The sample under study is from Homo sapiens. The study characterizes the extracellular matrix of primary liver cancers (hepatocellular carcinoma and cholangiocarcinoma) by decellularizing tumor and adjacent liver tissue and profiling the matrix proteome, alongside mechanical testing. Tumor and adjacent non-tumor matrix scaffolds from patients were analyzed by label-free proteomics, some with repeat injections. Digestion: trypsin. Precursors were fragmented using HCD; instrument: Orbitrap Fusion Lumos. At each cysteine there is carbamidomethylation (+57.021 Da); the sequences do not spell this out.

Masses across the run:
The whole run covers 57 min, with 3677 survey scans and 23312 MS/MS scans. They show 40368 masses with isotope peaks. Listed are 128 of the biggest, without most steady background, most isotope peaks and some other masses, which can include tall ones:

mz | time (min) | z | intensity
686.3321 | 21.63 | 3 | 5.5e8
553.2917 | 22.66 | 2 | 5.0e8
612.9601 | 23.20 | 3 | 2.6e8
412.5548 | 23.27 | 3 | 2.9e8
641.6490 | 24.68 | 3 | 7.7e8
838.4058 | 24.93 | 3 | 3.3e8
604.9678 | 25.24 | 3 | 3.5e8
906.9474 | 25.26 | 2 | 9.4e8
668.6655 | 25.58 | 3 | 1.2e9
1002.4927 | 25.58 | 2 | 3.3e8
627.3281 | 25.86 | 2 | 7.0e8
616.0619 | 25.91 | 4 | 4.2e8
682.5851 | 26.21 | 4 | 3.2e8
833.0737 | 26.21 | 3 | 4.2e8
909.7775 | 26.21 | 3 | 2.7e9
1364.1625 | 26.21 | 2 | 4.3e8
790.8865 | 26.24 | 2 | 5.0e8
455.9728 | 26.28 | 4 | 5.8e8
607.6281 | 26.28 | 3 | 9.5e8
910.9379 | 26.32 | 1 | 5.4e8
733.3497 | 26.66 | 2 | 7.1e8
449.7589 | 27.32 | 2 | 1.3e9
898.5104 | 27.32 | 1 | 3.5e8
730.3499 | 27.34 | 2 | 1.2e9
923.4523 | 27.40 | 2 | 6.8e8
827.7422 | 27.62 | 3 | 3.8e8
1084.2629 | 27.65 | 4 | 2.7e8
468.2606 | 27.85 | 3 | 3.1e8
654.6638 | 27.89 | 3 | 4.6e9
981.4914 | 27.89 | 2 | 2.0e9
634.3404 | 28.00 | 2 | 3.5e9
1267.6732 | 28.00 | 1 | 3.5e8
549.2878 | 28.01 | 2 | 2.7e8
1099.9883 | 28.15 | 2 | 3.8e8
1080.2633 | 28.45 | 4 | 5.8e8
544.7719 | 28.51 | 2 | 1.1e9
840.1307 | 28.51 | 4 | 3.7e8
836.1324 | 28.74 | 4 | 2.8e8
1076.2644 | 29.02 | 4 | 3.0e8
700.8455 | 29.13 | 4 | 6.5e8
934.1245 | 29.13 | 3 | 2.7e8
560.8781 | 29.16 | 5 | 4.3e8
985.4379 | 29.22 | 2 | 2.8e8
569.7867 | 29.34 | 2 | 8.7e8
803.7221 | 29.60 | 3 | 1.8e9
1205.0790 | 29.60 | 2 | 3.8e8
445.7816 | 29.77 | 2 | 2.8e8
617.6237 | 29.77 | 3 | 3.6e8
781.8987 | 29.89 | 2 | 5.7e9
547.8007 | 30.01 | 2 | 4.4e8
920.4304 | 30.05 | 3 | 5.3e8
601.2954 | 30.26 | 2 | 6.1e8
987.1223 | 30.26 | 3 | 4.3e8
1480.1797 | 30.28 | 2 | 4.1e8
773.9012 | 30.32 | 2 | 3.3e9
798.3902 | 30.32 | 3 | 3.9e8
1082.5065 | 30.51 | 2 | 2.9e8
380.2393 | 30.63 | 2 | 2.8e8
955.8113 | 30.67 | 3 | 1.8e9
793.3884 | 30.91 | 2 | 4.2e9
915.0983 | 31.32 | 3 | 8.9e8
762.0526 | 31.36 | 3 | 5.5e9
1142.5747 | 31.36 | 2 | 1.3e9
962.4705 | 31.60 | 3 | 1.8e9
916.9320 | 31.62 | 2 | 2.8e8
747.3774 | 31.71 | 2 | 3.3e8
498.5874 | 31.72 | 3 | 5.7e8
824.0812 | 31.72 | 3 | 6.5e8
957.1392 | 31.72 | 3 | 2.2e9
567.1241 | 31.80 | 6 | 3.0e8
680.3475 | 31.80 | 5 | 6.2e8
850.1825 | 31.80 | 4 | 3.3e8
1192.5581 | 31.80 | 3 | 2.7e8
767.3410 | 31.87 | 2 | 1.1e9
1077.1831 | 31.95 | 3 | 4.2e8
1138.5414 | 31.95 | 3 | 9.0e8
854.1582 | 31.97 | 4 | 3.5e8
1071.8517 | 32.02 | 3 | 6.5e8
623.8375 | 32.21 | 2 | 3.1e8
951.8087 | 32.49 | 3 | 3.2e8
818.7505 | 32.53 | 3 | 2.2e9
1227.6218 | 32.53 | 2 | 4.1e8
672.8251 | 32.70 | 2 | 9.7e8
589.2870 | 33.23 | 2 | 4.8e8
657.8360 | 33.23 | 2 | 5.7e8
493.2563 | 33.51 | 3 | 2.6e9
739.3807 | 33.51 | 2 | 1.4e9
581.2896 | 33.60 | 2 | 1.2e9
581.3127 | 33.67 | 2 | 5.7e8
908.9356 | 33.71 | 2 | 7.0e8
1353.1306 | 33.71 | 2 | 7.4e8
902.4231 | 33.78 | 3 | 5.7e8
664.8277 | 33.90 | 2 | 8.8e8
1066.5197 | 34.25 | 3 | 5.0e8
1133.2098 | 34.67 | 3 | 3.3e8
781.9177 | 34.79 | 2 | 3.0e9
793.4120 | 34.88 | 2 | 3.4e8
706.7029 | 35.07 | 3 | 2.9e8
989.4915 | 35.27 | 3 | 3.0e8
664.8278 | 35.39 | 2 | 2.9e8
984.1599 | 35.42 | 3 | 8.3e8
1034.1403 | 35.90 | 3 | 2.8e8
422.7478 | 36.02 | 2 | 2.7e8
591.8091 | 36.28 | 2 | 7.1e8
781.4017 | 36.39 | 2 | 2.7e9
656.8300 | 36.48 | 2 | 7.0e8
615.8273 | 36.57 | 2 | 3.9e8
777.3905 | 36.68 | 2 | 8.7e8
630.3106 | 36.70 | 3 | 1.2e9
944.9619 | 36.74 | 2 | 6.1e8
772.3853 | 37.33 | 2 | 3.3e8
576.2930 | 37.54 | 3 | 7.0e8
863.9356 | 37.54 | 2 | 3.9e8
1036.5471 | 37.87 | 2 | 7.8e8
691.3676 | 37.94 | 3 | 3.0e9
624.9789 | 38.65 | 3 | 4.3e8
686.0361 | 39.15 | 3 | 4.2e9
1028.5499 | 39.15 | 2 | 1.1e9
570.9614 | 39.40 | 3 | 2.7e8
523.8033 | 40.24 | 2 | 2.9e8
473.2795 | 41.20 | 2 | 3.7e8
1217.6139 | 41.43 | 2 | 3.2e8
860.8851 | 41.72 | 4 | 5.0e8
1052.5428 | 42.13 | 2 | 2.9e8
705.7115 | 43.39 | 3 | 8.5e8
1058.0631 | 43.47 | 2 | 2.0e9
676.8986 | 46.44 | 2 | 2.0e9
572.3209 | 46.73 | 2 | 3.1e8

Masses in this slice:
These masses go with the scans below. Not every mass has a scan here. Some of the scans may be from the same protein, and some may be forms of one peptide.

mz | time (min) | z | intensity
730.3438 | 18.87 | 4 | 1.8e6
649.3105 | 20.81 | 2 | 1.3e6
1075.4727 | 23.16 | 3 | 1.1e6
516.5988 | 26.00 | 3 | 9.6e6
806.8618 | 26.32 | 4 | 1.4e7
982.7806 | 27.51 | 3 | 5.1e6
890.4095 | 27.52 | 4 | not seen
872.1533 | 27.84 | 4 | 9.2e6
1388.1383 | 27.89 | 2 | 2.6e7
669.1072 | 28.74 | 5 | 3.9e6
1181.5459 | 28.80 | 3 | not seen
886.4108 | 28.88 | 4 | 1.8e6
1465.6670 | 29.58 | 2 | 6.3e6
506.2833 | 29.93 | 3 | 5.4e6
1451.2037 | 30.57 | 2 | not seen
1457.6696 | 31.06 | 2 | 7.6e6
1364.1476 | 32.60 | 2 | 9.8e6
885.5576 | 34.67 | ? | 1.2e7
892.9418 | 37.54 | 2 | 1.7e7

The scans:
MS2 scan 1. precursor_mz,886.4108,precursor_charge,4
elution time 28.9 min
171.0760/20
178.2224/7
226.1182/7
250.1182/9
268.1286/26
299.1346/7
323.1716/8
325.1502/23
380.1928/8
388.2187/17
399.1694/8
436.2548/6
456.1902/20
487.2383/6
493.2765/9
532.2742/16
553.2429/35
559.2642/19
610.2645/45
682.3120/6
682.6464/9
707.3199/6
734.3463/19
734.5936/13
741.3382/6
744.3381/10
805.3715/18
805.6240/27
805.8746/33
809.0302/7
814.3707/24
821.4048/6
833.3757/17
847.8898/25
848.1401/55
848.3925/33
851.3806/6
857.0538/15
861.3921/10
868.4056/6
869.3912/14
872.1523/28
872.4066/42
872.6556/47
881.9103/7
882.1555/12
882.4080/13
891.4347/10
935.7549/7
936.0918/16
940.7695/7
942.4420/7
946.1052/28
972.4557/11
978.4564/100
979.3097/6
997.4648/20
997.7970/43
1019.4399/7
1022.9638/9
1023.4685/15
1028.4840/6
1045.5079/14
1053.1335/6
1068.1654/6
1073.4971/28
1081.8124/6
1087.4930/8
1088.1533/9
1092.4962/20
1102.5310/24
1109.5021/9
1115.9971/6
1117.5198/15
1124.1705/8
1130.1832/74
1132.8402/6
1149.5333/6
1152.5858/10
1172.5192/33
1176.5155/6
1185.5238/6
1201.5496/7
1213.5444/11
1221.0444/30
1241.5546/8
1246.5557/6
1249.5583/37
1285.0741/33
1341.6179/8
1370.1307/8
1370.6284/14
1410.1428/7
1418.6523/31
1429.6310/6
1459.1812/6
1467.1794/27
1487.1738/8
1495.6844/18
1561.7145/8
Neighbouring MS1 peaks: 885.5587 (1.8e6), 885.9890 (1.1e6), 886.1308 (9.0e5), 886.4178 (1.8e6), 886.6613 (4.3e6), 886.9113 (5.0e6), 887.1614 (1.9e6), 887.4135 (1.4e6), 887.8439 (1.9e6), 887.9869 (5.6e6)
Fragment annotation:
388.2187,y_4+
532.2742,y_6+ +GS
487.2383,y_10++
1117.5198,y_12+ +GS
559.2642,y_12++
1246.5557,y_13+ +E
744.3381,y_16++ +P(+15.99)GA
1022.9638,y_22++
682.3120,y_22+++
1087.4930,y_23++ +E
1115.9971,y_24++ +G
1172.5192,y_25++ +P(+15.99)
1221.0444,y_26++ +P
814.3707,y_26+++
1249.5583,y_27++ +G
833.3757,y_27+++
1285.0741,y_28++ +A
857.0538,y_28+++
1341.6179,y_29++ +L
1370.1307,y_30++ +G
1418.6523,y_31++ +P
946.1052,y_31+++
1467.1794,y_32++ +P
978.4564,y_32+++
1495.6844,y_33++ +G
997.4648,y_33+++
1073.4971,y_35+++ +PM
1092.4962,y_36+++ +G
1130.1832,y_37+++ +P(+15.99)
847.8898,y_37++++
872.1523,y_38++++ +P
268.1286,b_3+ +GPP(+15.99)
325.1502,b_4+ +G
553.2429,b_6+ +PM
610.2645,b_7+ +G
707.3199,b_8+ +P
861.3921,b_10+ +PG
1045.5079,b_12+ +LA
1102.5310,b_13+ +G
1028.4840,b_23++
1213.5444,b_27++
1370.6284,b_31++
1023.4685,b_34+++ +RDG
1132.8402,b_38+++
1410.1428,y_31-NH3++
1487.1738,y_33-NH3++
250.1182,b_3-H2O+
881.9103,p-H2O++++
882.1555,p-NH3++++
171.0760,internal P(+15.99)G
226.1182,internal AGP
299.1346,internal GAP(+15.99)G
399.1694,internal P(+15.99)GPM
436.2548,internal PPGLA
456.1902,internal P(+15.99)GPMG
493.2765,internal PPGLAG
682.6464,y_22+++ isotope
848.1401,y_37++++ isotope
848.3925,y_37++++ 2nd isotope
872.4066,y_38++++ isotope
872.6556,y_38++++ 2nd isotope
882.4080,p-NH3++++ isotope
997.7970,y_33+++ isotope
Candidates:
1. GPP(+15.99)GPMGPPGLAGPP(+15.99)GESGREGAP(+15.99)GAEGSP(+15.99)GRDGSP(+15.99)GAK 40%
2. GP(+15.99)PGPMGPPGLAGPP(+15.99)GESGREGAP(+15.99)GAEGSP(+15.99)GRDGSP(+15.99)GAK 30%

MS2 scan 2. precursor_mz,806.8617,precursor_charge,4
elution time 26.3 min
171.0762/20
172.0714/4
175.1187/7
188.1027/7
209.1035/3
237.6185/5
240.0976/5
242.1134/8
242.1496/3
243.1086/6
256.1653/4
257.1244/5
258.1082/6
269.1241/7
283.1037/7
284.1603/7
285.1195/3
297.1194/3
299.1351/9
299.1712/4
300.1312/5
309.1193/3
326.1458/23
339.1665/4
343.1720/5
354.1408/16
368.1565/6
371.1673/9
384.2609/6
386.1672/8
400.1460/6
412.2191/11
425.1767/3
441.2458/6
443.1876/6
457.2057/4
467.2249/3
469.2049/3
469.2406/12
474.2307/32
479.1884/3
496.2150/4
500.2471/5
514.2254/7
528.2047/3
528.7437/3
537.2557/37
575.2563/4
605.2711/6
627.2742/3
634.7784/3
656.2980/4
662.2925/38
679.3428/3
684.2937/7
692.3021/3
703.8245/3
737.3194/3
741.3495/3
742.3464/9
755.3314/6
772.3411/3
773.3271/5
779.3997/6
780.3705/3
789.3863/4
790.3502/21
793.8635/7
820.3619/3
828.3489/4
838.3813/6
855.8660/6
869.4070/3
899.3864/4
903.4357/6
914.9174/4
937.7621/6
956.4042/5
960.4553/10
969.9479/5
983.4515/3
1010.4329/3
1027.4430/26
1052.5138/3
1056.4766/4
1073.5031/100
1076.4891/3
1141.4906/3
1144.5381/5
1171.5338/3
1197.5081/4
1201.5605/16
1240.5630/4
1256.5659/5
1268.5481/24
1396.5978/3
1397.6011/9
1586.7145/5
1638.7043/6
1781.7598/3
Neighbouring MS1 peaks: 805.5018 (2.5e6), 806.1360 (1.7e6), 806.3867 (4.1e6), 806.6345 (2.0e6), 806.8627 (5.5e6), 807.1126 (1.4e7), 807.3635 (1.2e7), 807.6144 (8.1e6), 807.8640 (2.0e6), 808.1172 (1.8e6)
Fragment annotation:
175.1187,y_1+ +R
474.2307,y_4+ +P(+15.99)GE
237.6185,y_4++
605.2711,y_5+ +M
662.2925,y_6+ +G
790.3502,y_7+ +Q
903.4357,y_8+ +L
960.4553,y_9+ +G
1073.5031,y_10+ +P(+15.99)
537.2557,y_10++
1144.5381,y_11+ +A
1201.5605,y_12+ +G
1586.7145,y_16+
793.8635,y_16++
1056.4766,y_35+++
243.1086,b_3+ +GAN
300.1312,b_4+ +G
371.1673,b_5+ +A
1397.6011,b_17+
1638.7043,b_20+ +P(+15.99)GA
343.1720,y_3-H2O+
457.2057,y_4-NH3+
772.3411,y_7-H2O+
773.3271,y_7-NH3+
528.7437,y_10-NH3++
283.1037,b_4-NH3+
354.1408,b_5-NH3+
171.0762,internal P(+15.99)G
172.0714,internal NG
240.0976,internal P(+15.99)GS-H2O
242.1134,internal GAP(+15.99)
242.1496,internal LQ
257.1244,internal QGA
258.1082,internal P(+15.99)GS
284.1603,internal P(+15.99)GL
285.1195,internal P(+15.99)GN
299.1351,internal GAP(+15.99)G
299.1712,internal GLQ
386.1672,internal P(+15.99)GSQ
400.1460,internal P(+15.99)GND
412.2191,internal P(+15.99)GLQ
443.1876,internal P(+15.99)GSQG
469.2406,internal P(+15.99)GLQG
514.2254,internal P(+15.99)GSQGA
528.2047,internal P(+15.99)GNDGA
Candidates:
1. GANGAP(+15.99)GNDGAKGDAGAP(+15.99)GAP(+15.99)GSQGAP(+15.99)GLQGMP(+15.99)GER 30%

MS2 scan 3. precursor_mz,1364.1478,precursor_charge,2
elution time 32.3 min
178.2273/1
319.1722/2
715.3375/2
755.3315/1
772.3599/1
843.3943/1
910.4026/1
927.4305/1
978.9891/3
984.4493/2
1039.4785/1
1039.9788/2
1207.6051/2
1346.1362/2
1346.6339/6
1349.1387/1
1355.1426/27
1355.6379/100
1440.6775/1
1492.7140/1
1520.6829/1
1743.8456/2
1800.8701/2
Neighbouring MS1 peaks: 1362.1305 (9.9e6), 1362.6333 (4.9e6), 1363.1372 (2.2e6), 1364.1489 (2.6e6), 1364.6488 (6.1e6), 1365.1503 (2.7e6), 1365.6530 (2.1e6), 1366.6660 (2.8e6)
Fragment annotation:
319.1722,y_3+ +SGR
715.3375,y_7+
772.3599,y_8+ +G
843.3943,y_9+ +A
1207.6051,y_13+
1492.7140,y_16+ +PMG
1743.8456,y_19+ +PPG
1800.8701,y_20+ +G
978.9891,y_21++ +R
927.4305,b_10+
984.4493,b_11+ +G
1520.6829,b_17+
755.3315,y_8-NH3+
910.4026,b_10-NH3+
1355.1426,p-H2O++
1355.6379,p-NH3++
Candidates:
1. QGPSGASGERGPPGPMGPPGLAGPP(+15.99)GESGR 35%

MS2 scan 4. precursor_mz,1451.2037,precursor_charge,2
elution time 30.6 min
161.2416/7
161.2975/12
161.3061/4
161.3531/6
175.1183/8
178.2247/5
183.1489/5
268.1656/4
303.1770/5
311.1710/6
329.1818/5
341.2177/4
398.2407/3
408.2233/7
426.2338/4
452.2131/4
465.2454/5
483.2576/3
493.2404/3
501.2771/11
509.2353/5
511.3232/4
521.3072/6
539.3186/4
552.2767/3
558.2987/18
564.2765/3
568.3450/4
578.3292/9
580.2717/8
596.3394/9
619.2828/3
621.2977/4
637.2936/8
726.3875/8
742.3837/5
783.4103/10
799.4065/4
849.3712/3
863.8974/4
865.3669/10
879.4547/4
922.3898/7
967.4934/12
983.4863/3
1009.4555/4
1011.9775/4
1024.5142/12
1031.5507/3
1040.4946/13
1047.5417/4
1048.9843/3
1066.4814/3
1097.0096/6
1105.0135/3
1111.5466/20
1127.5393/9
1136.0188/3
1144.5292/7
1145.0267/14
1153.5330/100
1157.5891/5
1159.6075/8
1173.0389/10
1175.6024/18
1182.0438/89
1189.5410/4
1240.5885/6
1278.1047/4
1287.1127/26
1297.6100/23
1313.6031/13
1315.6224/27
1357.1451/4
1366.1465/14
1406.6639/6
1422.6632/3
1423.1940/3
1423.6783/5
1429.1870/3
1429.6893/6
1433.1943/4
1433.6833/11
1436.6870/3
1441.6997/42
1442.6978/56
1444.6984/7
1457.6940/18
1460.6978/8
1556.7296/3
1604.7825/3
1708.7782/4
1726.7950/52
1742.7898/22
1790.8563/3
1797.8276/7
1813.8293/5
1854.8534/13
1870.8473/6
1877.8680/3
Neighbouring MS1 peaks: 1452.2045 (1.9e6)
Fragment annotation: -
Candidates: no peptide assigned

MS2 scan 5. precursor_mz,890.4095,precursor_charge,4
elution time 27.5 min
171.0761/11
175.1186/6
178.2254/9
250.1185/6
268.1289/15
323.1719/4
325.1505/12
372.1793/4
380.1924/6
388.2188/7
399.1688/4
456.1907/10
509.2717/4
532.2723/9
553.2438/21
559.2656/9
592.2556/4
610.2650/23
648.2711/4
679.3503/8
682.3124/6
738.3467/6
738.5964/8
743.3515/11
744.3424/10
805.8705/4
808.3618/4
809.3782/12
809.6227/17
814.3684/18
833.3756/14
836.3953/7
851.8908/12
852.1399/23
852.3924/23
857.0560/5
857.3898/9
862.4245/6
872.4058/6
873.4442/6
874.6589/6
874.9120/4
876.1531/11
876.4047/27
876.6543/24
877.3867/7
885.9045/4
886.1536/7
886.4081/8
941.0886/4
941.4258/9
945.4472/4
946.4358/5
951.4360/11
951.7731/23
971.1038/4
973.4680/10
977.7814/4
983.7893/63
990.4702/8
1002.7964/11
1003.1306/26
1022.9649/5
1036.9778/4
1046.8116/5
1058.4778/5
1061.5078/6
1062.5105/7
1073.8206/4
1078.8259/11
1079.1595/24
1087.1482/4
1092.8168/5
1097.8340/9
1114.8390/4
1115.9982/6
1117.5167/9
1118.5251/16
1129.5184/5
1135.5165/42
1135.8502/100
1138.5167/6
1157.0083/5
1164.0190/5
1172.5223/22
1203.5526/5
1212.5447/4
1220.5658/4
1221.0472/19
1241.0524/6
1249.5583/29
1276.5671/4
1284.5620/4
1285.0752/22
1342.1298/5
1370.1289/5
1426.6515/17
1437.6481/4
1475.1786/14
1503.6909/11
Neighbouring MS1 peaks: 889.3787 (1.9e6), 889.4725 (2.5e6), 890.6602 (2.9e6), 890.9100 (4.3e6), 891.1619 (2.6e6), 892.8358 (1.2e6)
Fragment annotation:
388.2188,y_4+
532.2723,y_6+ +GS
973.4680,y_10+
1117.5167,y_12+ +GS
559.2656,y_12++
744.3424,y_16++
808.3618,y_18++ +GA
1022.9649,y_22++
682.3124,y_22+++
1115.9982,y_24++ +GE
1172.5223,y_25++ +P(+15.99)
1221.0472,y_26++ +P
814.3684,y_26+++
1249.5583,y_27++ +G
833.3756,y_27+++
1285.0752,y_28++ +A
857.0560,y_28+++
1370.1289,y_30++ +GL
1426.6515,y_31++ +P(+15.99)
951.4360,y_31+++
1475.1786,y_32++ +P
983.7893,y_32+++
1503.6909,y_33++ +G
1002.7964,y_33+++
1078.8259,y_35+++ +PM
1097.8340,y_36+++ +G
1135.5165,y_37+++ +P(+15.99)
851.8908,y_37++++
876.1531,y_38++++ +P
268.1289,b_3+ +GPP(+15.99)
325.1505,b_4+ +G
553.2438,b_6+ +PM
610.2650,b_7+ +G
877.3867,b_10+ +PP(+15.99)G
990.4702,b_11+ +L
1061.5078,b_12+ +A
1118.5251,b_13+ +G
1164.0190,y_25-NH3++
1276.5671,y_28-NH3++
250.1185,b_3-H2O+
592.2556,b_7-H2O+
1212.5447,b_27-H2O++
1241.0524,b_28-H2O++
1284.5620,b_29-H2O++
885.9045,p-H2O++++
886.1536,p-NH3++++
171.0761,internal P(+15.99)G
399.1688,internal P(+15.99)GPM
456.1907,internal P(+15.99)GPMG
509.2717,internal PP(+15.99)GLAG
852.1399,y_37++++ isotope
852.3924,y_37++++ 2nd isotope
857.3898,y_28+++ isotope
876.4047,y_38++++ isotope
876.6543,y_38++++ 2nd isotope
886.4081,p-NH3++++ isotope
951.7731,y_31+++ isotope
1003.1306,y_33+++ isotope
1062.5105,b_12+ isotope
1079.1595,y_35+++ isotope
1135.8502,y_37+++ isotope
Candidates:
1. GPP(+15.99)GPMGPP(+15.99)GLAGPP(+15.99)GESGREGAP(+15.99)GAEGSP(+15.99)GRDGSP(+15.99)GAK 45%
2. GP(+15.99)PGPMGPP(+15.99)GLAGPP(+15.99)GESGREGAP(+15.99)GAEGSP(+15.99)GRDGSP(+15.99)GAK 30%

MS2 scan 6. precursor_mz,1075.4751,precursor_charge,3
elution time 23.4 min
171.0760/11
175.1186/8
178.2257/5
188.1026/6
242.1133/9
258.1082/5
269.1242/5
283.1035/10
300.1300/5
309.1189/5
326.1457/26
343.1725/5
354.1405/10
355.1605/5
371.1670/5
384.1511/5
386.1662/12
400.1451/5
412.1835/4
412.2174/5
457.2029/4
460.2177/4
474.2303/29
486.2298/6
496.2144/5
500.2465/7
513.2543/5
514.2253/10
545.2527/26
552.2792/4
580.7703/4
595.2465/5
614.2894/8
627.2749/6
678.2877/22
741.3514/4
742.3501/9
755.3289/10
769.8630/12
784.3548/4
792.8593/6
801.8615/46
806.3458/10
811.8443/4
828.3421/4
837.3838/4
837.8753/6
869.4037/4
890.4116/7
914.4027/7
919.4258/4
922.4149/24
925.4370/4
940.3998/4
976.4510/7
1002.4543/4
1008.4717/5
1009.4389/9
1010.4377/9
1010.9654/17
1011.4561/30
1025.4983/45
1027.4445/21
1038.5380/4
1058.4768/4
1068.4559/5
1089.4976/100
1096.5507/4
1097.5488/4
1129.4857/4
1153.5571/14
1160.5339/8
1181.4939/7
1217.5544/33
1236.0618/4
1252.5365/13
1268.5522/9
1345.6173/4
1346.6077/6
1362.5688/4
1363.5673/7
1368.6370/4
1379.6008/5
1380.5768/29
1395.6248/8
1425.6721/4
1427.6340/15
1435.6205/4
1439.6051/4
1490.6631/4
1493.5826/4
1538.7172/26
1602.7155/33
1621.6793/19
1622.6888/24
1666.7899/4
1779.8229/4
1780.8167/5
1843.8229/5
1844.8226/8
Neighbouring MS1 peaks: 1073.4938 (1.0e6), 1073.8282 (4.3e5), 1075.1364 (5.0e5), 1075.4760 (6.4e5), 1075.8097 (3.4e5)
Fragment annotation:
175.1186,y_1+ +R
474.2303,y_4+ +P(+15.99)GE
678.2877,y_6+ +GM(+15.99)
806.3458,y_7+ +Q
919.4258,y_8+ +L
460.2177,y_8++
976.4510,y_9+ +G
1089.4976,y_10+ +P(+15.99)
545.2527,y_10++
1160.5339,y_11+ +A
580.7703,y_11++
1217.5544,y_12+ +G
1345.6173,y_13+ +Q
1602.7155,y_16+ +P(+15.99)GS
801.8615,y_16++
837.3838,y_17++ +A
1843.8229,y_19+ +P(+15.99)G
922.4149,y_19++
1236.0618,y_27++
1427.6340,y_31++
300.1300,b_4+
371.1670,b_5+ +A
627.2749,b_15++
343.1725,y_3-H2O+
457.2029,y_4-NH3+
614.2894,y_6-CH4SO+
742.3501,y_7-CH4SO+
1025.4983,y_10-CH4SO+
513.2543,y_10-CH4SO++
1153.5571,y_12-CH4SO+
1425.6721,y_15-CH4SO+
1538.7172,y_16-CH4SO+
769.8630,y_16-CH4SO++
792.8593,y_16-H2O++
1779.8229,y_19-CH4SO+
890.4116,y_19-CH4SO++
283.1035,b_4-NH3+
354.1405,b_5-NH3+
171.0760,internal P(+15.99)G
242.1133,internal GAP(+15.99)
258.1082,internal P(+15.99)GS
269.1242,internal PGN
355.1605,internal P(+15.99)GAP(+15.99)
384.1511,internal PGND
386.1662,internal P(+15.99)GSQ
412.1835,internal P(+15.99)GAP(+15.99)G
412.2174,internal P(+15.99)GLQ
514.2253,internal P(+15.99)GSQGA
1780.8167,y_19-CH4SO+ isotope
1844.8226,y_19+ isotope
Candidates:
1. GANGAPGNDGAKGDAGAP(+15.99)GAP(+15.99)GSQGAP(+15.99)GLQGM(+15.99)P(+15.99)GER 35%

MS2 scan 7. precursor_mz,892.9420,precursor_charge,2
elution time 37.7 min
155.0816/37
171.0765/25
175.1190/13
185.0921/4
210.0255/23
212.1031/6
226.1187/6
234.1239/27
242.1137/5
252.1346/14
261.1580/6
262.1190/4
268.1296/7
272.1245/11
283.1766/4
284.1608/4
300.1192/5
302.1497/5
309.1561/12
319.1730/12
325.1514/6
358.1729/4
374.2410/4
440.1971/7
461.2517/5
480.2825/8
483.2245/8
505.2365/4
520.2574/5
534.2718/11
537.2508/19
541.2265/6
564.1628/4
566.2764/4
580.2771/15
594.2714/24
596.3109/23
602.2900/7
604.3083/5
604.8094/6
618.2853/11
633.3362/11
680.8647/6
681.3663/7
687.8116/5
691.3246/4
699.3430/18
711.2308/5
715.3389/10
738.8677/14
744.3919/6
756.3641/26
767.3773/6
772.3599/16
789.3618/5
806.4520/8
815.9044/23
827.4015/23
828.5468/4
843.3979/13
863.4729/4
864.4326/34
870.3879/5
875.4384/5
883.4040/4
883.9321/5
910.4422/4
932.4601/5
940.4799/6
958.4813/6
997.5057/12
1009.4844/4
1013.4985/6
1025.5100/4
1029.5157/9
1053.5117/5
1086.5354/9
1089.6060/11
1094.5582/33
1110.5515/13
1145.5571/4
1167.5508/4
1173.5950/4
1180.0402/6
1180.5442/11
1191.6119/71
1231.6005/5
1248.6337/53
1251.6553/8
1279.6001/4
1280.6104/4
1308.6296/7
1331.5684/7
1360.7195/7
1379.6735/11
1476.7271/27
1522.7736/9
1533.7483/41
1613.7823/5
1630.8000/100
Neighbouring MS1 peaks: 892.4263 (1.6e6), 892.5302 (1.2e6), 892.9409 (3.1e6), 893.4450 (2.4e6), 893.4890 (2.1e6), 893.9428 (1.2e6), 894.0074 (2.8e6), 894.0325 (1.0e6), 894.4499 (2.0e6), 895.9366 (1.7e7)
Fragment annotation:
175.1190,y_1+ +R
319.1730,y_3+ +SG
505.2365,y_5+ +GE
602.2900,y_6+ +P
699.3430,y_7+ +P
756.3641,y_8+ +G
827.4015,y_9+ +A
940.4799,y_10+ +L
997.5057,y_11+ +G
1094.5582,y_12+ +P
1191.6119,y_13+ +P
596.3109,y_13++
1248.6337,y_14+ +G
1379.6735,y_15+ +M
1476.7271,y_16+ +P
738.8677,y_16++
1533.7483,y_17+ +G
767.3773,y_17++
1630.8000,y_18+ +P
815.9044,y_18++
864.4326,y_19++ +P
155.0816,b_2+ +GP
252.1346,b_3+ +P
309.1561,b_4+ +G
537.2508,b_6+ +PM
594.2714,b_7+ +G
691.3246,b_8+ +P
958.4813,b_11+ +PGL
1029.5157,b_12+ +A
1086.5354,b_13+ +G
302.1497,y_3-NH3+
1173.5950,y_13-H2O+
1231.6005,y_14-NH3+
1613.7823,y_18-NH3+
234.1239,b_3-H2O+
566.2764,a_7+
883.9321,p-H2O++
226.1187,internal AGP
440.1971,internal PGPMG
Candidates:
1. GPPGPMGPPGLAGPPGESGR 99%

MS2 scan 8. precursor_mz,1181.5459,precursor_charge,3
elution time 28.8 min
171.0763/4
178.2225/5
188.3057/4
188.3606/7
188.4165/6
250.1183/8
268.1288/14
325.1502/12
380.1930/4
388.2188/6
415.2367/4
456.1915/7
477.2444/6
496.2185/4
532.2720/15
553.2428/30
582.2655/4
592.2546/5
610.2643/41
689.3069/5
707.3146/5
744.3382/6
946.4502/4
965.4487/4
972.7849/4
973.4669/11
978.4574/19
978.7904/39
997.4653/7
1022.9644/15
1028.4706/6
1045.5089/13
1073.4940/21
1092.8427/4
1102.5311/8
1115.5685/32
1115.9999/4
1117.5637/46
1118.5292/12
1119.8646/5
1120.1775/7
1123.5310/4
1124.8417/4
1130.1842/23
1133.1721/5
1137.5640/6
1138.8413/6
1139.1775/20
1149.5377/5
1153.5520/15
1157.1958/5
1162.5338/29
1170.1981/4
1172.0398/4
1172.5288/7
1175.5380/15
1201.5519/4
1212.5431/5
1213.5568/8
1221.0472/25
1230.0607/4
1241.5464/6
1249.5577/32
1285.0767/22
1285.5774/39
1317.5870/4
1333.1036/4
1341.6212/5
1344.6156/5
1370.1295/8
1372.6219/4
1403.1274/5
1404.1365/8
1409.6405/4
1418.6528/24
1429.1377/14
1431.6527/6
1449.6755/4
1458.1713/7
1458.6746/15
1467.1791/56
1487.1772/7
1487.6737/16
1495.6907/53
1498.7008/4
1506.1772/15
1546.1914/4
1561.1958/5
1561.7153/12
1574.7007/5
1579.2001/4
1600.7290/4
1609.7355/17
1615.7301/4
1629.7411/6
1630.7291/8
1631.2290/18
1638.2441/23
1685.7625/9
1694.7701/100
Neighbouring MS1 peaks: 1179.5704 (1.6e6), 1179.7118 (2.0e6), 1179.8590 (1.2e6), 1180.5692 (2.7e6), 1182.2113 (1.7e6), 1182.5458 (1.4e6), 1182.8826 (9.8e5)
Fragment annotation:
388.2188,y_4+
532.2720,y_6+ +GS
973.4669,y_10+
1317.5870,y_14+
1487.6737,y_16+ +P(+15.99)G
744.3382,y_16++
1615.7301,y_18+ +GA
1022.9644,y_22++
1115.9999,y_24++ +GE
1172.5288,y_25++ +P(+15.99)
1221.0472,y_26++ +P
1249.5577,y_27++ +G
1285.0767,y_28++ +A
1341.6212,y_29++ +L
1370.1295,y_30++ +G
1418.6528,y_31++ +P
1467.1791,y_32++ +P
1495.6907,y_33++ +G
1561.1958,y_34++ +M
1609.7355,y_35++ +P
1638.2441,y_36++ +G
1694.7701,y_37++ +P(+15.99)
1130.1842,y_37+++
1162.5338,y_38+++ +P
268.1288,b_3+ +GPP(+15.99)
325.1502,b_4+ +G
553.2428,b_6+ +PM
610.2643,b_7+ +G
707.3146,b_8+ +P
1045.5089,b_12+
1102.5311,b_13+ +G
1498.7008,b_17+
1028.4706,b_23++
1213.5568,b_27++
1285.5774,b_29++ +GS
1506.1772,b_33++
1212.5431,y_26-NH3++
1409.6405,y_31-H2O++
1458.1713,y_32-H2O++
1458.6746,y_32-NH3++
1487.1772,y_33-NH3++
1600.7290,y_35-H2O++
1629.7411,y_36-NH3++
1685.7625,y_37-H2O++
250.1183,b_3-H2O+
592.2546,b_7-H2O+
689.3069,b_8-H2O+
1333.1036,b_30-H2O++
582.2655,a_7+
1175.5380,p-H2O+++
171.0763,internal P(+15.99)G
456.1915,internal P(+15.99)GPMG
496.2185,internal PP(+15.99)GPM
Candidates:
1. GPP(+15.99)GPMGPPGLAGPP(+15.99)GESGREGAP(+15.99)GAEGSP(+15.99)GRDGSP(+15.99)GAK 70%

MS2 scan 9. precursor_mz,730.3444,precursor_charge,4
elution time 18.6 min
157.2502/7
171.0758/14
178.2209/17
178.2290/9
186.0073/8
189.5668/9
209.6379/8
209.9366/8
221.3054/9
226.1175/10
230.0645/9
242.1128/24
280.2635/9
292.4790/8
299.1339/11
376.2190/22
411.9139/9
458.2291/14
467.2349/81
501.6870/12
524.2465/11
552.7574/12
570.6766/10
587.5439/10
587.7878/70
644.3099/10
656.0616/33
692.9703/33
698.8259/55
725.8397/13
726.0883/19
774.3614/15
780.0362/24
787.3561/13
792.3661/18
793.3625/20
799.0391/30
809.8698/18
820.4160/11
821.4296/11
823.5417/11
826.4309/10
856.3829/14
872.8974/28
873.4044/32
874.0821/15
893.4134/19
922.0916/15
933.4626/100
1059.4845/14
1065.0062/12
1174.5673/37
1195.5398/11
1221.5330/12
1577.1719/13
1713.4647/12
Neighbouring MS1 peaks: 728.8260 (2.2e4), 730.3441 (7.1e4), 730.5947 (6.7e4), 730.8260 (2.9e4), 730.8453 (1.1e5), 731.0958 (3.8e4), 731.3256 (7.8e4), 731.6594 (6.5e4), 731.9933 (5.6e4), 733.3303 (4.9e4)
Fragment annotation:
376.2190,y_4+
820.4160,y_9+
933.4626,y_10+ +P(+15.99)
467.2349,y_10++
1174.5673,y_13+ +P(+15.99)GA
587.7878,y_13++
809.8698,y_18++
780.0362,y_26+++
799.0391,y_27+++ +G
874.0821,y_29+++ +PQ
922.0916,y_31+++ +SG
242.1128,b_3+ +GPS
299.1339,b_4+ +G
524.2465,b_6+ +PQ
792.3661,b_10+
1059.4845,b_13+ +PP(+15.99)G
872.8974,b_20++
458.2291,y_10-H2O++
725.8397,p-H2O++++
726.0883,p-NH3++++
171.0758,internal P(+15.99)G
226.1175,internal PQ
873.4044,b_20++ isotope
Candidates:
1. GPSGPQGPGGPP(+15.99)GP(+15.99)KGNSGEP(+15.99)GAP(+15.99)GSKGDTGAK 20%
2. GPSGPQGPGGP(+15.99)P(+15.99)GPKGNSGEP(+15.99)GAP(+15.99)GSKGDTGAK 10%
3. GPSGPQGP(+15.99)GGPP(+15.99)GPKGNSGEP(+15.99)GAP(+15.99)GSKGDTGAK 5%

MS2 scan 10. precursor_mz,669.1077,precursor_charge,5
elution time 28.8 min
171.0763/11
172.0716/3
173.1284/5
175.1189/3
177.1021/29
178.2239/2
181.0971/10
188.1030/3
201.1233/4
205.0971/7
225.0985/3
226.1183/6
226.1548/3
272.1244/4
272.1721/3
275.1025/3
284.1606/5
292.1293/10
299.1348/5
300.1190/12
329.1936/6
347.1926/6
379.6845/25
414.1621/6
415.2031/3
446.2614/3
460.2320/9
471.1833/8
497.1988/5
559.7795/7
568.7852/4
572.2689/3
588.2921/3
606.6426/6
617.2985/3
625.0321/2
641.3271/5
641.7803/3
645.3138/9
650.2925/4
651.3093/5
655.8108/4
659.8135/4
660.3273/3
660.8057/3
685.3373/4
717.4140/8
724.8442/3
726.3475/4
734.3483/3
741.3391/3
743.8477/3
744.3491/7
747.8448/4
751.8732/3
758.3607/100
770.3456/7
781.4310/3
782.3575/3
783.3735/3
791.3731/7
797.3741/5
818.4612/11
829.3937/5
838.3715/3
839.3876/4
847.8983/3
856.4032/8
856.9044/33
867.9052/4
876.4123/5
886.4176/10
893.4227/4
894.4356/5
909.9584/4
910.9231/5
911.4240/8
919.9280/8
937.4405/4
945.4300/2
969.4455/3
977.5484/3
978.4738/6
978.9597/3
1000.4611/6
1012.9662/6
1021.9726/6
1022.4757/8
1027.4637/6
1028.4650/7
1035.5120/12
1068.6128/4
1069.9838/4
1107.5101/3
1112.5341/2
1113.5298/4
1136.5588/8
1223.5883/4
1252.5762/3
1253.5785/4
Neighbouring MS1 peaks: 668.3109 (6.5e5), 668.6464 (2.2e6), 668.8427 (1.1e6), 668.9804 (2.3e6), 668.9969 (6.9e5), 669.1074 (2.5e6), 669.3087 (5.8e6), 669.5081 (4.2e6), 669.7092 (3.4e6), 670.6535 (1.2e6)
Fragment annotation:
175.1189,y_1+ +R
272.1721,y_2+ +P
329.1936,y_3+ +G
460.2320,y_4+ +M
588.2921,y_5+ +Q
645.3138,y_6+ +G
758.3607,y_7+ +P(+15.99)
379.6845,y_7++
829.3937,y_8+ +A
415.2031,y_8++
886.4176,y_9+ +G
1000.4611,y_10+ +N
650.2925,y_13++ +P(+15.99)GE
205.0971,b_2+ +GF
292.1293,b_3+ +S
651.3093,b_15++
893.4227,b_20++
1021.9726,b_23++ +P(+15.99)GS
838.3715,b_28+++
741.3391,y_7-NH3+
641.7803,y_13-NH3++
969.4455,b_22-H2O++
1012.9662,b_23-H2O++
1069.9838,b_24-NH3++
177.1021,a_2+
171.0763,internal GP(+15.99)
172.0716,internal NG
226.1183,internal AGP
299.1348,internal P(+15.99)GQ
300.1190,internal GEP(+15.99)
414.1621,internal P(+15.99)GEN
471.1833,internal P(+15.99)GENG
1022.4757,b_23++ isotope
Candidates:
1. GFSGLDGAKGDAGPAGP(+15.99)KGEP(+15.99)GSP(+15.99)GENGAP(+15.99)GQMGPR 20%
2. GFSGLDGAKGDAGP(+15.99)AGPKGEP(+15.99)GSP(+15.99)GENGAP(+15.99)GQMGPR 15%

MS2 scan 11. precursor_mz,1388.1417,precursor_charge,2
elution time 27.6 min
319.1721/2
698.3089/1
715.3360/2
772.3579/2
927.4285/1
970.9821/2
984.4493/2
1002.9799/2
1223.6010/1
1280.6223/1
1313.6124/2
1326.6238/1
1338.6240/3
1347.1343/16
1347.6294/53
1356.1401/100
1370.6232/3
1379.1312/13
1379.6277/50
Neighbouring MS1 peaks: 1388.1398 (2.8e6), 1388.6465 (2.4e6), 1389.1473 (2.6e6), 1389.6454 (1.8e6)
Fragment annotation:
319.1721,y_3+ +SGR
715.3360,y_7+
772.3579,y_8+ +G
1223.6010,y_13+
1280.6223,y_14+ +G
1002.9799,y_21++
927.4285,b_10+
984.4493,b_11+ +G
698.3089,y_7-NH3+
970.9821,y_21-CH4SO++
1356.1401,p-CH4SO++
1379.1312,p-H2O++
1379.6277,p-NH3++
Candidates:
1. QGPSGASGERGPP(+15.99)GPM(+15.99)GPP(+15.99)GLAGPP(+15.99)GESGR 15%
2. QGPSGASGERGP(+15.99)P(+15.99)GPMGPP(+15.99)GLAGPP(+15.99)GESGR 5%
3. QGPSGASGERGPP(+15.99)GP(+15.99)MGPP(+15.99)GLAGPP(+15.99)GESGR 5%

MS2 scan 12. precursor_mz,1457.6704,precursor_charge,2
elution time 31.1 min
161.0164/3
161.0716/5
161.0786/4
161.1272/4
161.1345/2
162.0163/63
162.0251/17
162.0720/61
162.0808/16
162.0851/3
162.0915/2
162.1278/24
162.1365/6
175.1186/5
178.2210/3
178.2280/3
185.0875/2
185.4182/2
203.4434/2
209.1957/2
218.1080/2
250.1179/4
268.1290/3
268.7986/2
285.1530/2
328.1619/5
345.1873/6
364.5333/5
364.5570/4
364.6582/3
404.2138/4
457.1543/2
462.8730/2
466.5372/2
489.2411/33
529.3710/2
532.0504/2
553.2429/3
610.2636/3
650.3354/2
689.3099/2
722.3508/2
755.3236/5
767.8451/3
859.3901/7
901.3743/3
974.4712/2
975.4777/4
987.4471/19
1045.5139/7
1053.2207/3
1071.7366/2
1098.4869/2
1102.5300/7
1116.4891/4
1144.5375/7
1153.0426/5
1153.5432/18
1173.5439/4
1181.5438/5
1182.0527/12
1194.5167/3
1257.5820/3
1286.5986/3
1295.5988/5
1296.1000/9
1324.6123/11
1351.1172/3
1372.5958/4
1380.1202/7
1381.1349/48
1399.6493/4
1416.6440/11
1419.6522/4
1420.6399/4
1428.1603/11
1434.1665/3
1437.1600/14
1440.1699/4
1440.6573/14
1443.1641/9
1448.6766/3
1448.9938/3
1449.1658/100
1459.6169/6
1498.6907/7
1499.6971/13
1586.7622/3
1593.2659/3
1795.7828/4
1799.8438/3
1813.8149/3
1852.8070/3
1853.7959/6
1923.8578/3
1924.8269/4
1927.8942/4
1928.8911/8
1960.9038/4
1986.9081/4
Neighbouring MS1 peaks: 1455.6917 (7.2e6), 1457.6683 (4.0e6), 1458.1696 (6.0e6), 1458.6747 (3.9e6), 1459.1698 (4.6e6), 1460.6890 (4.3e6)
Fragment annotation:
175.1186,y_1+ +R
345.1873,y_3+ +P(+15.99)G
489.2411,y_5+ +GS
859.3901,y_9+
987.4471,y_11+ +GA
1116.4891,y_12+ +E
1416.6440,y_15+ +SGR
1153.0426,y_25++
1181.5438,y_26++ +G
1295.5988,y_28++ +PM
268.1290,b_3+ +GPP(+15.99)
553.2429,b_6+ +GPM
610.2636,b_7+ +G
974.4712,b_11+
1045.5139,b_12+ +A
1102.5300,b_13+ +G
1498.6907,b_17+
1927.8942,b_21+
328.1619,y_3-NH3+
1098.4869,y_12-H2O+
1795.7828,y_19-NH3+
1852.8070,y_20-NH3+
1144.5375,y_25-NH3++
1286.5986,y_28-H2O++
1420.6399,y_31-NH3++
250.1179,b_3-H2O+
1448.6766,p-H2O++
1449.1658,p-NH3++
1182.0527,y_26++ isotope
1296.1000,y_28++ isotope
1499.6971,b_17+ isotope
1853.7959,y_20-NH3+ isotope
1928.8911,b_21+ isotope
Candidates:
1. GPP(+15.99)GPMGPPGLAGP(+15.99)PGESGREGAP(+15.99)GAEGSP(+15.99)GR 20%
2. GP(+15.99)PGPMGPPGLAGPP(+15.99)GESGREGAP(+15.99)GAEGSP(+15.99)GR 20%

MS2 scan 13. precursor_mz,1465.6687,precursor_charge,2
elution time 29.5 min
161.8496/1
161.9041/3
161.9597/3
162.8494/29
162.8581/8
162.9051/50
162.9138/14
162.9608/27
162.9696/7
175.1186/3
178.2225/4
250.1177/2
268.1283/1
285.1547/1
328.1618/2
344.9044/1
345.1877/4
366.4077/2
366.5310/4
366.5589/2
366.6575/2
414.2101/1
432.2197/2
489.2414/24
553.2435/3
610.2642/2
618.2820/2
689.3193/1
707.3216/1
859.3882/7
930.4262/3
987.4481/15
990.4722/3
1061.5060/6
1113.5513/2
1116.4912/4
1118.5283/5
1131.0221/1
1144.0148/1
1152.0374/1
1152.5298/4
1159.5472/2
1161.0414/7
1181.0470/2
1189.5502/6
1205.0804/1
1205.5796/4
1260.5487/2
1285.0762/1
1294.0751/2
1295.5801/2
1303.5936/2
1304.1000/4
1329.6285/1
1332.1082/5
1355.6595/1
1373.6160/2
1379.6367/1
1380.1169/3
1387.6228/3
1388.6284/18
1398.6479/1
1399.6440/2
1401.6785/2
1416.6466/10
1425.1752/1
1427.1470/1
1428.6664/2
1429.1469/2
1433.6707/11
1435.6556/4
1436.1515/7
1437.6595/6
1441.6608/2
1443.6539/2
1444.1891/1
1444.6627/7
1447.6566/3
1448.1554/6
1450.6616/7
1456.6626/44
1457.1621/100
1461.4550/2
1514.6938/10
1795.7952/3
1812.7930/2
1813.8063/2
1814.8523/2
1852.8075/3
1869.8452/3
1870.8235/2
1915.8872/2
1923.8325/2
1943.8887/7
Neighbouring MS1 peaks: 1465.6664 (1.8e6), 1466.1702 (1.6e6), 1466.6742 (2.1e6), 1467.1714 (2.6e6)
Fragment annotation:
175.1186,y_1+ +R
345.1877,y_3+ +P(+15.99)G
432.2197,y_4+ +S
489.2414,y_5+ +G
618.2820,y_6+ +E
689.3193,y_7+ +A
859.3882,y_9+ +P(+15.99)G
930.4262,y_10+ +A
987.4481,y_11+ +G
1116.4912,y_12+ +E
1416.6466,y_15+ +SGR
1812.7930,y_19+
1869.8452,y_20+ +G
1161.0414,y_25++
1189.5502,y_26++ +G
1303.5936,y_28++ +PM
1332.1082,y_29++ +G
1388.6284,y_30++ +P(+15.99)
268.1283,b_3+ +GPP(+15.99)
553.2435,b_6+ +GPM
610.2642,b_7+ +G
707.3216,b_8+ +P
990.4722,b_11+ +P(+15.99)GL
1061.5060,b_12+ +A
1118.5283,b_13+ +G
1514.6938,b_17+
1814.8523,b_20+ +SGR
1943.8887,b_21+ +E
328.1618,y_3-NH3+
414.2101,y_4-H2O+
1795.7952,y_19-NH3+
1852.8075,y_20-NH3+
1923.8325,y_21-NH3+
1152.0374,y_25-H2O++
1152.5298,y_25-NH3++
1181.0470,y_26-NH3++
1379.6367,y_30-H2O++
1380.1169,y_30-NH3++
250.1177,b_3-H2O+
1285.0762,b_29-NH3++
1915.8872,a_21+
1456.6626,p-H2O++
1457.1621,p-NH3++
1304.1000,y_28++ isotope
1813.8063,y_19+ isotope
Candidates:
1. GPP(+15.99)GPMGPP(+15.99)GLAGP(+15.99)PGESGREGAP(+15.99)GAEGSP(+15.99)GR 65%
2. GP(+15.99)PGPMGPP(+15.99)GLAGPP(+15.99)GESGREGAP(+15.99)GAEGSP(+15.99)GR 5%

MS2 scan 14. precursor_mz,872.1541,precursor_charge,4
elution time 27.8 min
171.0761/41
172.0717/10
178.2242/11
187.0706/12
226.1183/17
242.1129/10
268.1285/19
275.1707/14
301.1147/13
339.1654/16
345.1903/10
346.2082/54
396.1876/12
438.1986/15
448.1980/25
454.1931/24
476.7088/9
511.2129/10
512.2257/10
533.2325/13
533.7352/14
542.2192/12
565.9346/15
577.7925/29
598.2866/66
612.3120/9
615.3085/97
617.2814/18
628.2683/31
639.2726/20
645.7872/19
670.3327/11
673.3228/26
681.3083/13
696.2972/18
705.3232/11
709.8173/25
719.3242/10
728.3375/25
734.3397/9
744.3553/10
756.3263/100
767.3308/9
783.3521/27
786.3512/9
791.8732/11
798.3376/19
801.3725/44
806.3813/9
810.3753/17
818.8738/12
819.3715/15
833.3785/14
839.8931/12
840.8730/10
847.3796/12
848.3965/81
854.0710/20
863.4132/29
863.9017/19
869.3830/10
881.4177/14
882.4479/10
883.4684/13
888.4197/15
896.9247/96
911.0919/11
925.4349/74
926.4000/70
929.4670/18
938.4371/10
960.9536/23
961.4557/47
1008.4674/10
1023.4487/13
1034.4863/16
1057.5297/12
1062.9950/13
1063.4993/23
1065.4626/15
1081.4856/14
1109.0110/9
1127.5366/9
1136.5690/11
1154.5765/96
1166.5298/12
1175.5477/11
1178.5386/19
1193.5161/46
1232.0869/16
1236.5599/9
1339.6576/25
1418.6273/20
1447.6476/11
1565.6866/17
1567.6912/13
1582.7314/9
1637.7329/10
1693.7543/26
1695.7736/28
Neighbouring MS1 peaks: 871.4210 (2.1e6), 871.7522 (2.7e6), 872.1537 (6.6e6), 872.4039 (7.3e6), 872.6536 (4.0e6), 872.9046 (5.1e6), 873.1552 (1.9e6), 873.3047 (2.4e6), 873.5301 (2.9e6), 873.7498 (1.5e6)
Fragment annotation:
275.1707,y_3+ +GAK
346.2082,y_4+ +A
615.3085,y_7+ +PGD
744.3553,y_8+ +E
801.3725,y_9+ +G
929.4670,y_10+ +K
1057.5297,y_12+ +GA
1154.5765,y_13+ +P
577.7925,y_13++
1339.6576,y_15+ +GQ
670.3327,y_15++
1582.7314,y_18+ +GAD
791.8732,y_18++
848.3965,y_19++ +P(+15.99)
565.9346,y_19+++
896.9247,y_20++ +P
598.2866,y_20+++
925.4349,y_21++ +G
960.9536,y_22++ +A
1034.4863,y_23++ +F
1062.9950,y_24++ +G
1175.5477,y_27++ +GPA
1232.0869,y_28++ +P(+15.99)
854.0710,y_29+++ +P
242.1129,b_3+ +GAP(+15.99)
756.3263,b_8+
926.4000,b_10+ +P(+15.99)G
1023.4487,b_11+ +P
512.2257,b_11++
1193.5161,b_13+ +P(+15.99)G
645.7872,b_14++ +P
681.3083,b_15++ +A
1418.6273,b_16+ +G
709.8173,b_16++
1565.6866,b_17+ +F
783.3521,b_17++
818.8738,b_18++ +A
1693.7543,b_19+ +G
847.3796,b_19++
1136.5690,y_13-H2O+
839.8931,y_19-NH3++
888.4197,y_20-NH3++
1065.4626,b_24-NH3++
171.0761,internal P(+15.99)G
187.0706,internal GE
226.1183,internal QP
268.1285,internal P(+15.99)GP
301.1147,internal DGQ
339.1654,internal P(+15.99)GPA
396.1876,internal P(+15.99)GPAG
438.1986,internal P(+15.99)GPP(+15.99)G
454.1931,internal PP(+15.99)GAD
511.2129,internal PP(+15.99)GADG
542.2192,internal P(+15.99)GADGQ
628.2683,internal P(+15.99)GDRGE
819.3715,b_18++ isotope
961.4557,y_22++ isotope
1063.4993,y_24++ isotope
Candidates:
1. GAP(+15.99)GDRGEP(+15.99)GPP(+15.99)GPAGFAGPP(+15.99)GADGQPGAKGEPGDAGAK 65%

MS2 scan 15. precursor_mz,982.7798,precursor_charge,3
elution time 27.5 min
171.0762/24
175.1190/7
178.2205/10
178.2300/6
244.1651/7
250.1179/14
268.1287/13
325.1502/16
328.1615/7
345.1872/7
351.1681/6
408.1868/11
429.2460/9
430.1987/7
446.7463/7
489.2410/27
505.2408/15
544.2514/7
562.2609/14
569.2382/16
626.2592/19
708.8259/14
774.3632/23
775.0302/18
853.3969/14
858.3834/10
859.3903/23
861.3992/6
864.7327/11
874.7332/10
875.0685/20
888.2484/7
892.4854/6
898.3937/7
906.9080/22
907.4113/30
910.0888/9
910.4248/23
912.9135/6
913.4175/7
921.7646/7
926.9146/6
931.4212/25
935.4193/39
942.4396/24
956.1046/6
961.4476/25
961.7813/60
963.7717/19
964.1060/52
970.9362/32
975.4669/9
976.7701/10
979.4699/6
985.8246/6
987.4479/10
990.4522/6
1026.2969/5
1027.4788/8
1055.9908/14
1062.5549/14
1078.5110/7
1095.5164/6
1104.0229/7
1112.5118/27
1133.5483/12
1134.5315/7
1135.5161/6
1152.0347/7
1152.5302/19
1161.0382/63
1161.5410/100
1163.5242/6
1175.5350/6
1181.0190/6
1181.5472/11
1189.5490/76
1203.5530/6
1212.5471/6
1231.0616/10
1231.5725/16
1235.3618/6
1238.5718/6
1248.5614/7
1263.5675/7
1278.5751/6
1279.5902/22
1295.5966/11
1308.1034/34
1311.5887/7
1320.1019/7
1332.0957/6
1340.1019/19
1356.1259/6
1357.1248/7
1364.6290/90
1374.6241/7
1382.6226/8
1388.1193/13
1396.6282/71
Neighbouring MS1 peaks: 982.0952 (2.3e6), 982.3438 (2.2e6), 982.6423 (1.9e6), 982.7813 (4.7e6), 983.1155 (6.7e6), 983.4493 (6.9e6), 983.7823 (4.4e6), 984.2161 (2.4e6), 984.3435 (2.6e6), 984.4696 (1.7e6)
Fragment annotation:
175.1190,y_1+ +R
345.1872,y_3+ +P(+15.99)G
489.2410,y_5+ +GS
859.3903,y_9+
430.1987,y_9++
987.4479,y_11+ +GA
708.8259,y_15++
858.3834,y_18++ +P(+15.99)GE
906.9080,y_19++ +P
935.4193,y_20++ +G
970.9362,y_21++ +A
1027.4788,y_22++ +L
1055.9908,y_23++ +G
1112.5118,y_24++ +P(+15.99)
1161.0382,y_25++ +P
1189.5490,y_26++ +G
1311.5887,y_28++ +PM(+15.99)
1340.1019,y_29++ +G
1396.6282,y_30++ +P(+15.99)
931.4212,y_30+++
963.7717,y_31+++ +P
268.1287,b_3+ +GPP(+15.99)
325.1502,b_4+ +G
569.2382,b_6+ +PM(+15.99)
626.2592,b_7+ +G
1134.5315,b_13+
1231.5725,b_14+ +P
328.1615,y_3-NH3+
898.3937,y_19-NH3++
1152.0347,y_25-H2O++
1152.5302,y_25-NH3++
1279.5902,y_28-CH4SO++
1308.1034,y_29-CH4SO++
1364.6290,y_30-CH4SO++
1388.1193,y_30-NH3++
250.1179,b_3-H2O+
505.2408,b_6-CH4SO+
562.2609,b_7-CH4SO+
907.4113,b_20-NH3++
961.4476,p-CH4SO+++
976.7701,p-H2O+++
171.0762,internal P(+15.99)G
961.7813,p-CH4SO+++ isotope
964.1060,y_31+++ isotope
1161.5410,y_25++ isotope
Candidates:
1. GPP(+15.99)GPM(+15.99)GPP(+15.99)GLAGPP(+15.99)GESGREGAP(+15.99)GAEGSP(+15.99)GR 50%
2. GPP(+15.99)GP(+15.99)MGPP(+15.99)GLAGPP(+15.99)GESGREGAP(+15.99)GAEGSP(+15.99)GR 25%

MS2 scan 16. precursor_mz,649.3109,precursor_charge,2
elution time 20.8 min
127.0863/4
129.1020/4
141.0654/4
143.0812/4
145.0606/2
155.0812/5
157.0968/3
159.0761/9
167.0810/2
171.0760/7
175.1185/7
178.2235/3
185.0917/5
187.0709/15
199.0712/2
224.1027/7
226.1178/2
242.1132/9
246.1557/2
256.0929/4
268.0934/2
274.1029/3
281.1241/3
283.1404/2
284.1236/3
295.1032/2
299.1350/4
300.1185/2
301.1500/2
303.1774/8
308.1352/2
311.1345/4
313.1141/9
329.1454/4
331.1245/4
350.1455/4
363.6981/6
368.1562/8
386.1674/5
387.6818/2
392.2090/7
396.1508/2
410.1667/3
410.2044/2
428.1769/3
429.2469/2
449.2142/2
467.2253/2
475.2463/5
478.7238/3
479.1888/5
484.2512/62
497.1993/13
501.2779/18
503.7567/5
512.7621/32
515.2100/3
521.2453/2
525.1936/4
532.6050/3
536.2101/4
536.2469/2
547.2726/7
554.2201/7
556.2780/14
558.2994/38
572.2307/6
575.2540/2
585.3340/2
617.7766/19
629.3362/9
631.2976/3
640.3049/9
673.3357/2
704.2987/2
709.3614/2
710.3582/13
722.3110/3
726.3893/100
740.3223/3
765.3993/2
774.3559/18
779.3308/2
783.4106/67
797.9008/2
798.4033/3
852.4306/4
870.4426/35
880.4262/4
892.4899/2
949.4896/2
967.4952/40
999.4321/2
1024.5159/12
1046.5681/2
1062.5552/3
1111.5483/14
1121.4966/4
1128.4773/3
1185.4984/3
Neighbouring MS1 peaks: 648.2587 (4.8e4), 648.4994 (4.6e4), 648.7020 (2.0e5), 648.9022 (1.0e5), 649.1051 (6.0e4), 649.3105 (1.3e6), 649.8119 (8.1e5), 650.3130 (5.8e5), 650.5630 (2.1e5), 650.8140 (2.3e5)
Fragment annotation:
175.1185,y_1+ +R
246.1557,y_2+ +A
303.1774,y_3+ +G
501.2779,y_5+ +PT
558.2994,y_6+ +G
629.3362,y_7+ +A
726.3893,y_8+ +P
363.6981,y_8++
783.4106,y_9+ +G
392.2090,y_9++
870.4426,y_10+ +S
967.4952,y_11+ +P
484.2512,y_11++
1024.5159,y_12+ +G
512.7621,y_12++
1111.5483,y_13+ +S
556.2780,y_13++
187.0709,b_2+ +GE
274.1029,b_3+ +S
331.1245,b_4+ +G
428.1769,b_5+ +P
515.2100,b_6+ +S
572.2307,b_7+ +G
740.3223,b_9+ +PA
709.3614,y_8-NH3+
765.3993,y_9-H2O+
852.4306,y_10-H2O+
949.4896,y_11-H2O+
475.2463,y_11-H2O++
503.7567,y_12-H2O++
547.2726,y_13-H2O++
256.0929,b_3-H2O+
313.1141,b_4-H2O+
410.1667,b_5-H2O+
497.1993,b_6-H2O+
554.2201,b_7-H2O+
722.3110,b_9-H2O+
779.3308,b_10-H2O+
159.0761,a_2+
640.3049,p-H2O++
127.0863,internal GP-CO
145.0606,internal SG
155.0812,internal GP
157.0968,internal PS-CO
167.0810,internal PS-H2O
185.0917,internal PS
224.1027,internal SGP-H2O
226.1178,internal GPA
242.1132,internal SGP
283.1404,internal GPAG
299.1350,internal GPSG
329.1454,internal SGPS
410.2044,internal PSGPA
467.2253,internal PSGPAG
Candidates:
1. GESGPSGPAGPTGAR 99%

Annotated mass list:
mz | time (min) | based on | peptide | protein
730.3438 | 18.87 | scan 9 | GPSGPQGPGGPP(+15.99)GP(+15.99)KGNSGEP(+15.99)GAP(+15.99)GSKGDTGAK (only a guess) | COL1A1, if the peptide is right
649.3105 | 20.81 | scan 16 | GESGPSGPAGPTGAR | COL1A1
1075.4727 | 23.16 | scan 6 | GANGAPGNDGAKGDAGAP(+15.99)GAP(+15.99)GSQGAP(+15.99)GLQGM(+15.99)P(+15.99)GER (only a guess) | COL1A1, if the peptide is right
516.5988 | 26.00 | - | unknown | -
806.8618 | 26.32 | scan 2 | GANGAP(+15.99)GNDGAKGDAGAP(+15.99)GAP(+15.99)GSQGAP(+15.99)GLQGMP(+15.99)GER (only a guess) | COL1A1, if the peptide is right
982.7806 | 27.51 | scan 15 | GPP(+15.99)GPM(+15.99)GPP(+15.99)GLAGPP(+15.99)GESGREGAP(+15.99)GAEGSP(+15.99)GR (only a guess) | COL1A1, if the peptide is right
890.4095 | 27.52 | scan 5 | GPP(+15.99)GPMGPP(+15.99)GLAGPP(+15.99)GESGREGAP(+15.99)GAEGSP(+15.99)GRDGSP(+15.99)GAK (only a guess) | COL1A1, if the peptide is right
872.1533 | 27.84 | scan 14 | GAP(+15.99)GDRGEP(+15.99)GPP(+15.99)GPAGFAGPP(+15.99)GADGQPGAKGEPGDAGAK (uncertain) | COL1A1, if the peptide is right
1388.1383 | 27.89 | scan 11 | QGPSGASGERGPP(+15.99)GPM(+15.99)GPP(+15.99)GLAGPP(+15.99)GESGR (only a guess) | COL1A1, if the peptide is right
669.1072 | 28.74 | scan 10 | GFSGLDGAKGDAGPAGP(+15.99)KGEP(+15.99)GSP(+15.99)GENGAP(+15.99)GQMGPR (only a guess) | COL1A1, if the peptide is right
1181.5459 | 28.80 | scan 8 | GPP(+15.99)GPMGPPGLAGPP(+15.99)GESGREGAP(+15.99)GAEGSP(+15.99)GRDGSP(+15.99)GAK (uncertain) | COL1A1, if the peptide is right
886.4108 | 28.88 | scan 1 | GPP(+15.99)GPMGPPGLAGPP(+15.99)GESGREGAP(+15.99)GAEGSP(+15.99)GRDGSP(+15.99)GAK (only a guess) | COL1A1, if the peptide is right
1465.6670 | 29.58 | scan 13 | GPP(+15.99)GPMGPP(+15.99)GLAGP(+15.99)PGESGREGAP(+15.99)GAEGSP(+15.99)GR (uncertain) | COL1A1, if the peptide is right
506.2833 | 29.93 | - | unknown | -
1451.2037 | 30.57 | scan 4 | unknown | -
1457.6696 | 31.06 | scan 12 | GPP(+15.99)GPMGPPGLAGP(+15.99)PGESGREGAP(+15.99)GAEGSP(+15.99)GR (only a guess) | COL1A1, if the peptide is right
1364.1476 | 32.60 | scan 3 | QGPSGASGERGPPGPMGPPGLAGPP(+15.99)GESGR (only a guess) | COL1A1, if the peptide is right
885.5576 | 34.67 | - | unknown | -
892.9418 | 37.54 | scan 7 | GPPGPMGPPGLAGPPGESGR | COL1A1

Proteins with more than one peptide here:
- Scans 7 and 16: 2 peptides of Collagen alpha-1(I) chain (COL1A1, P02452). These scans cover residues 782-796 and 995-1014 of its 1464 residues. Scans 1, 2, 3, 5, 6, 8, 9, 10, 11, 12, 13, 14 and 15 may belong here too.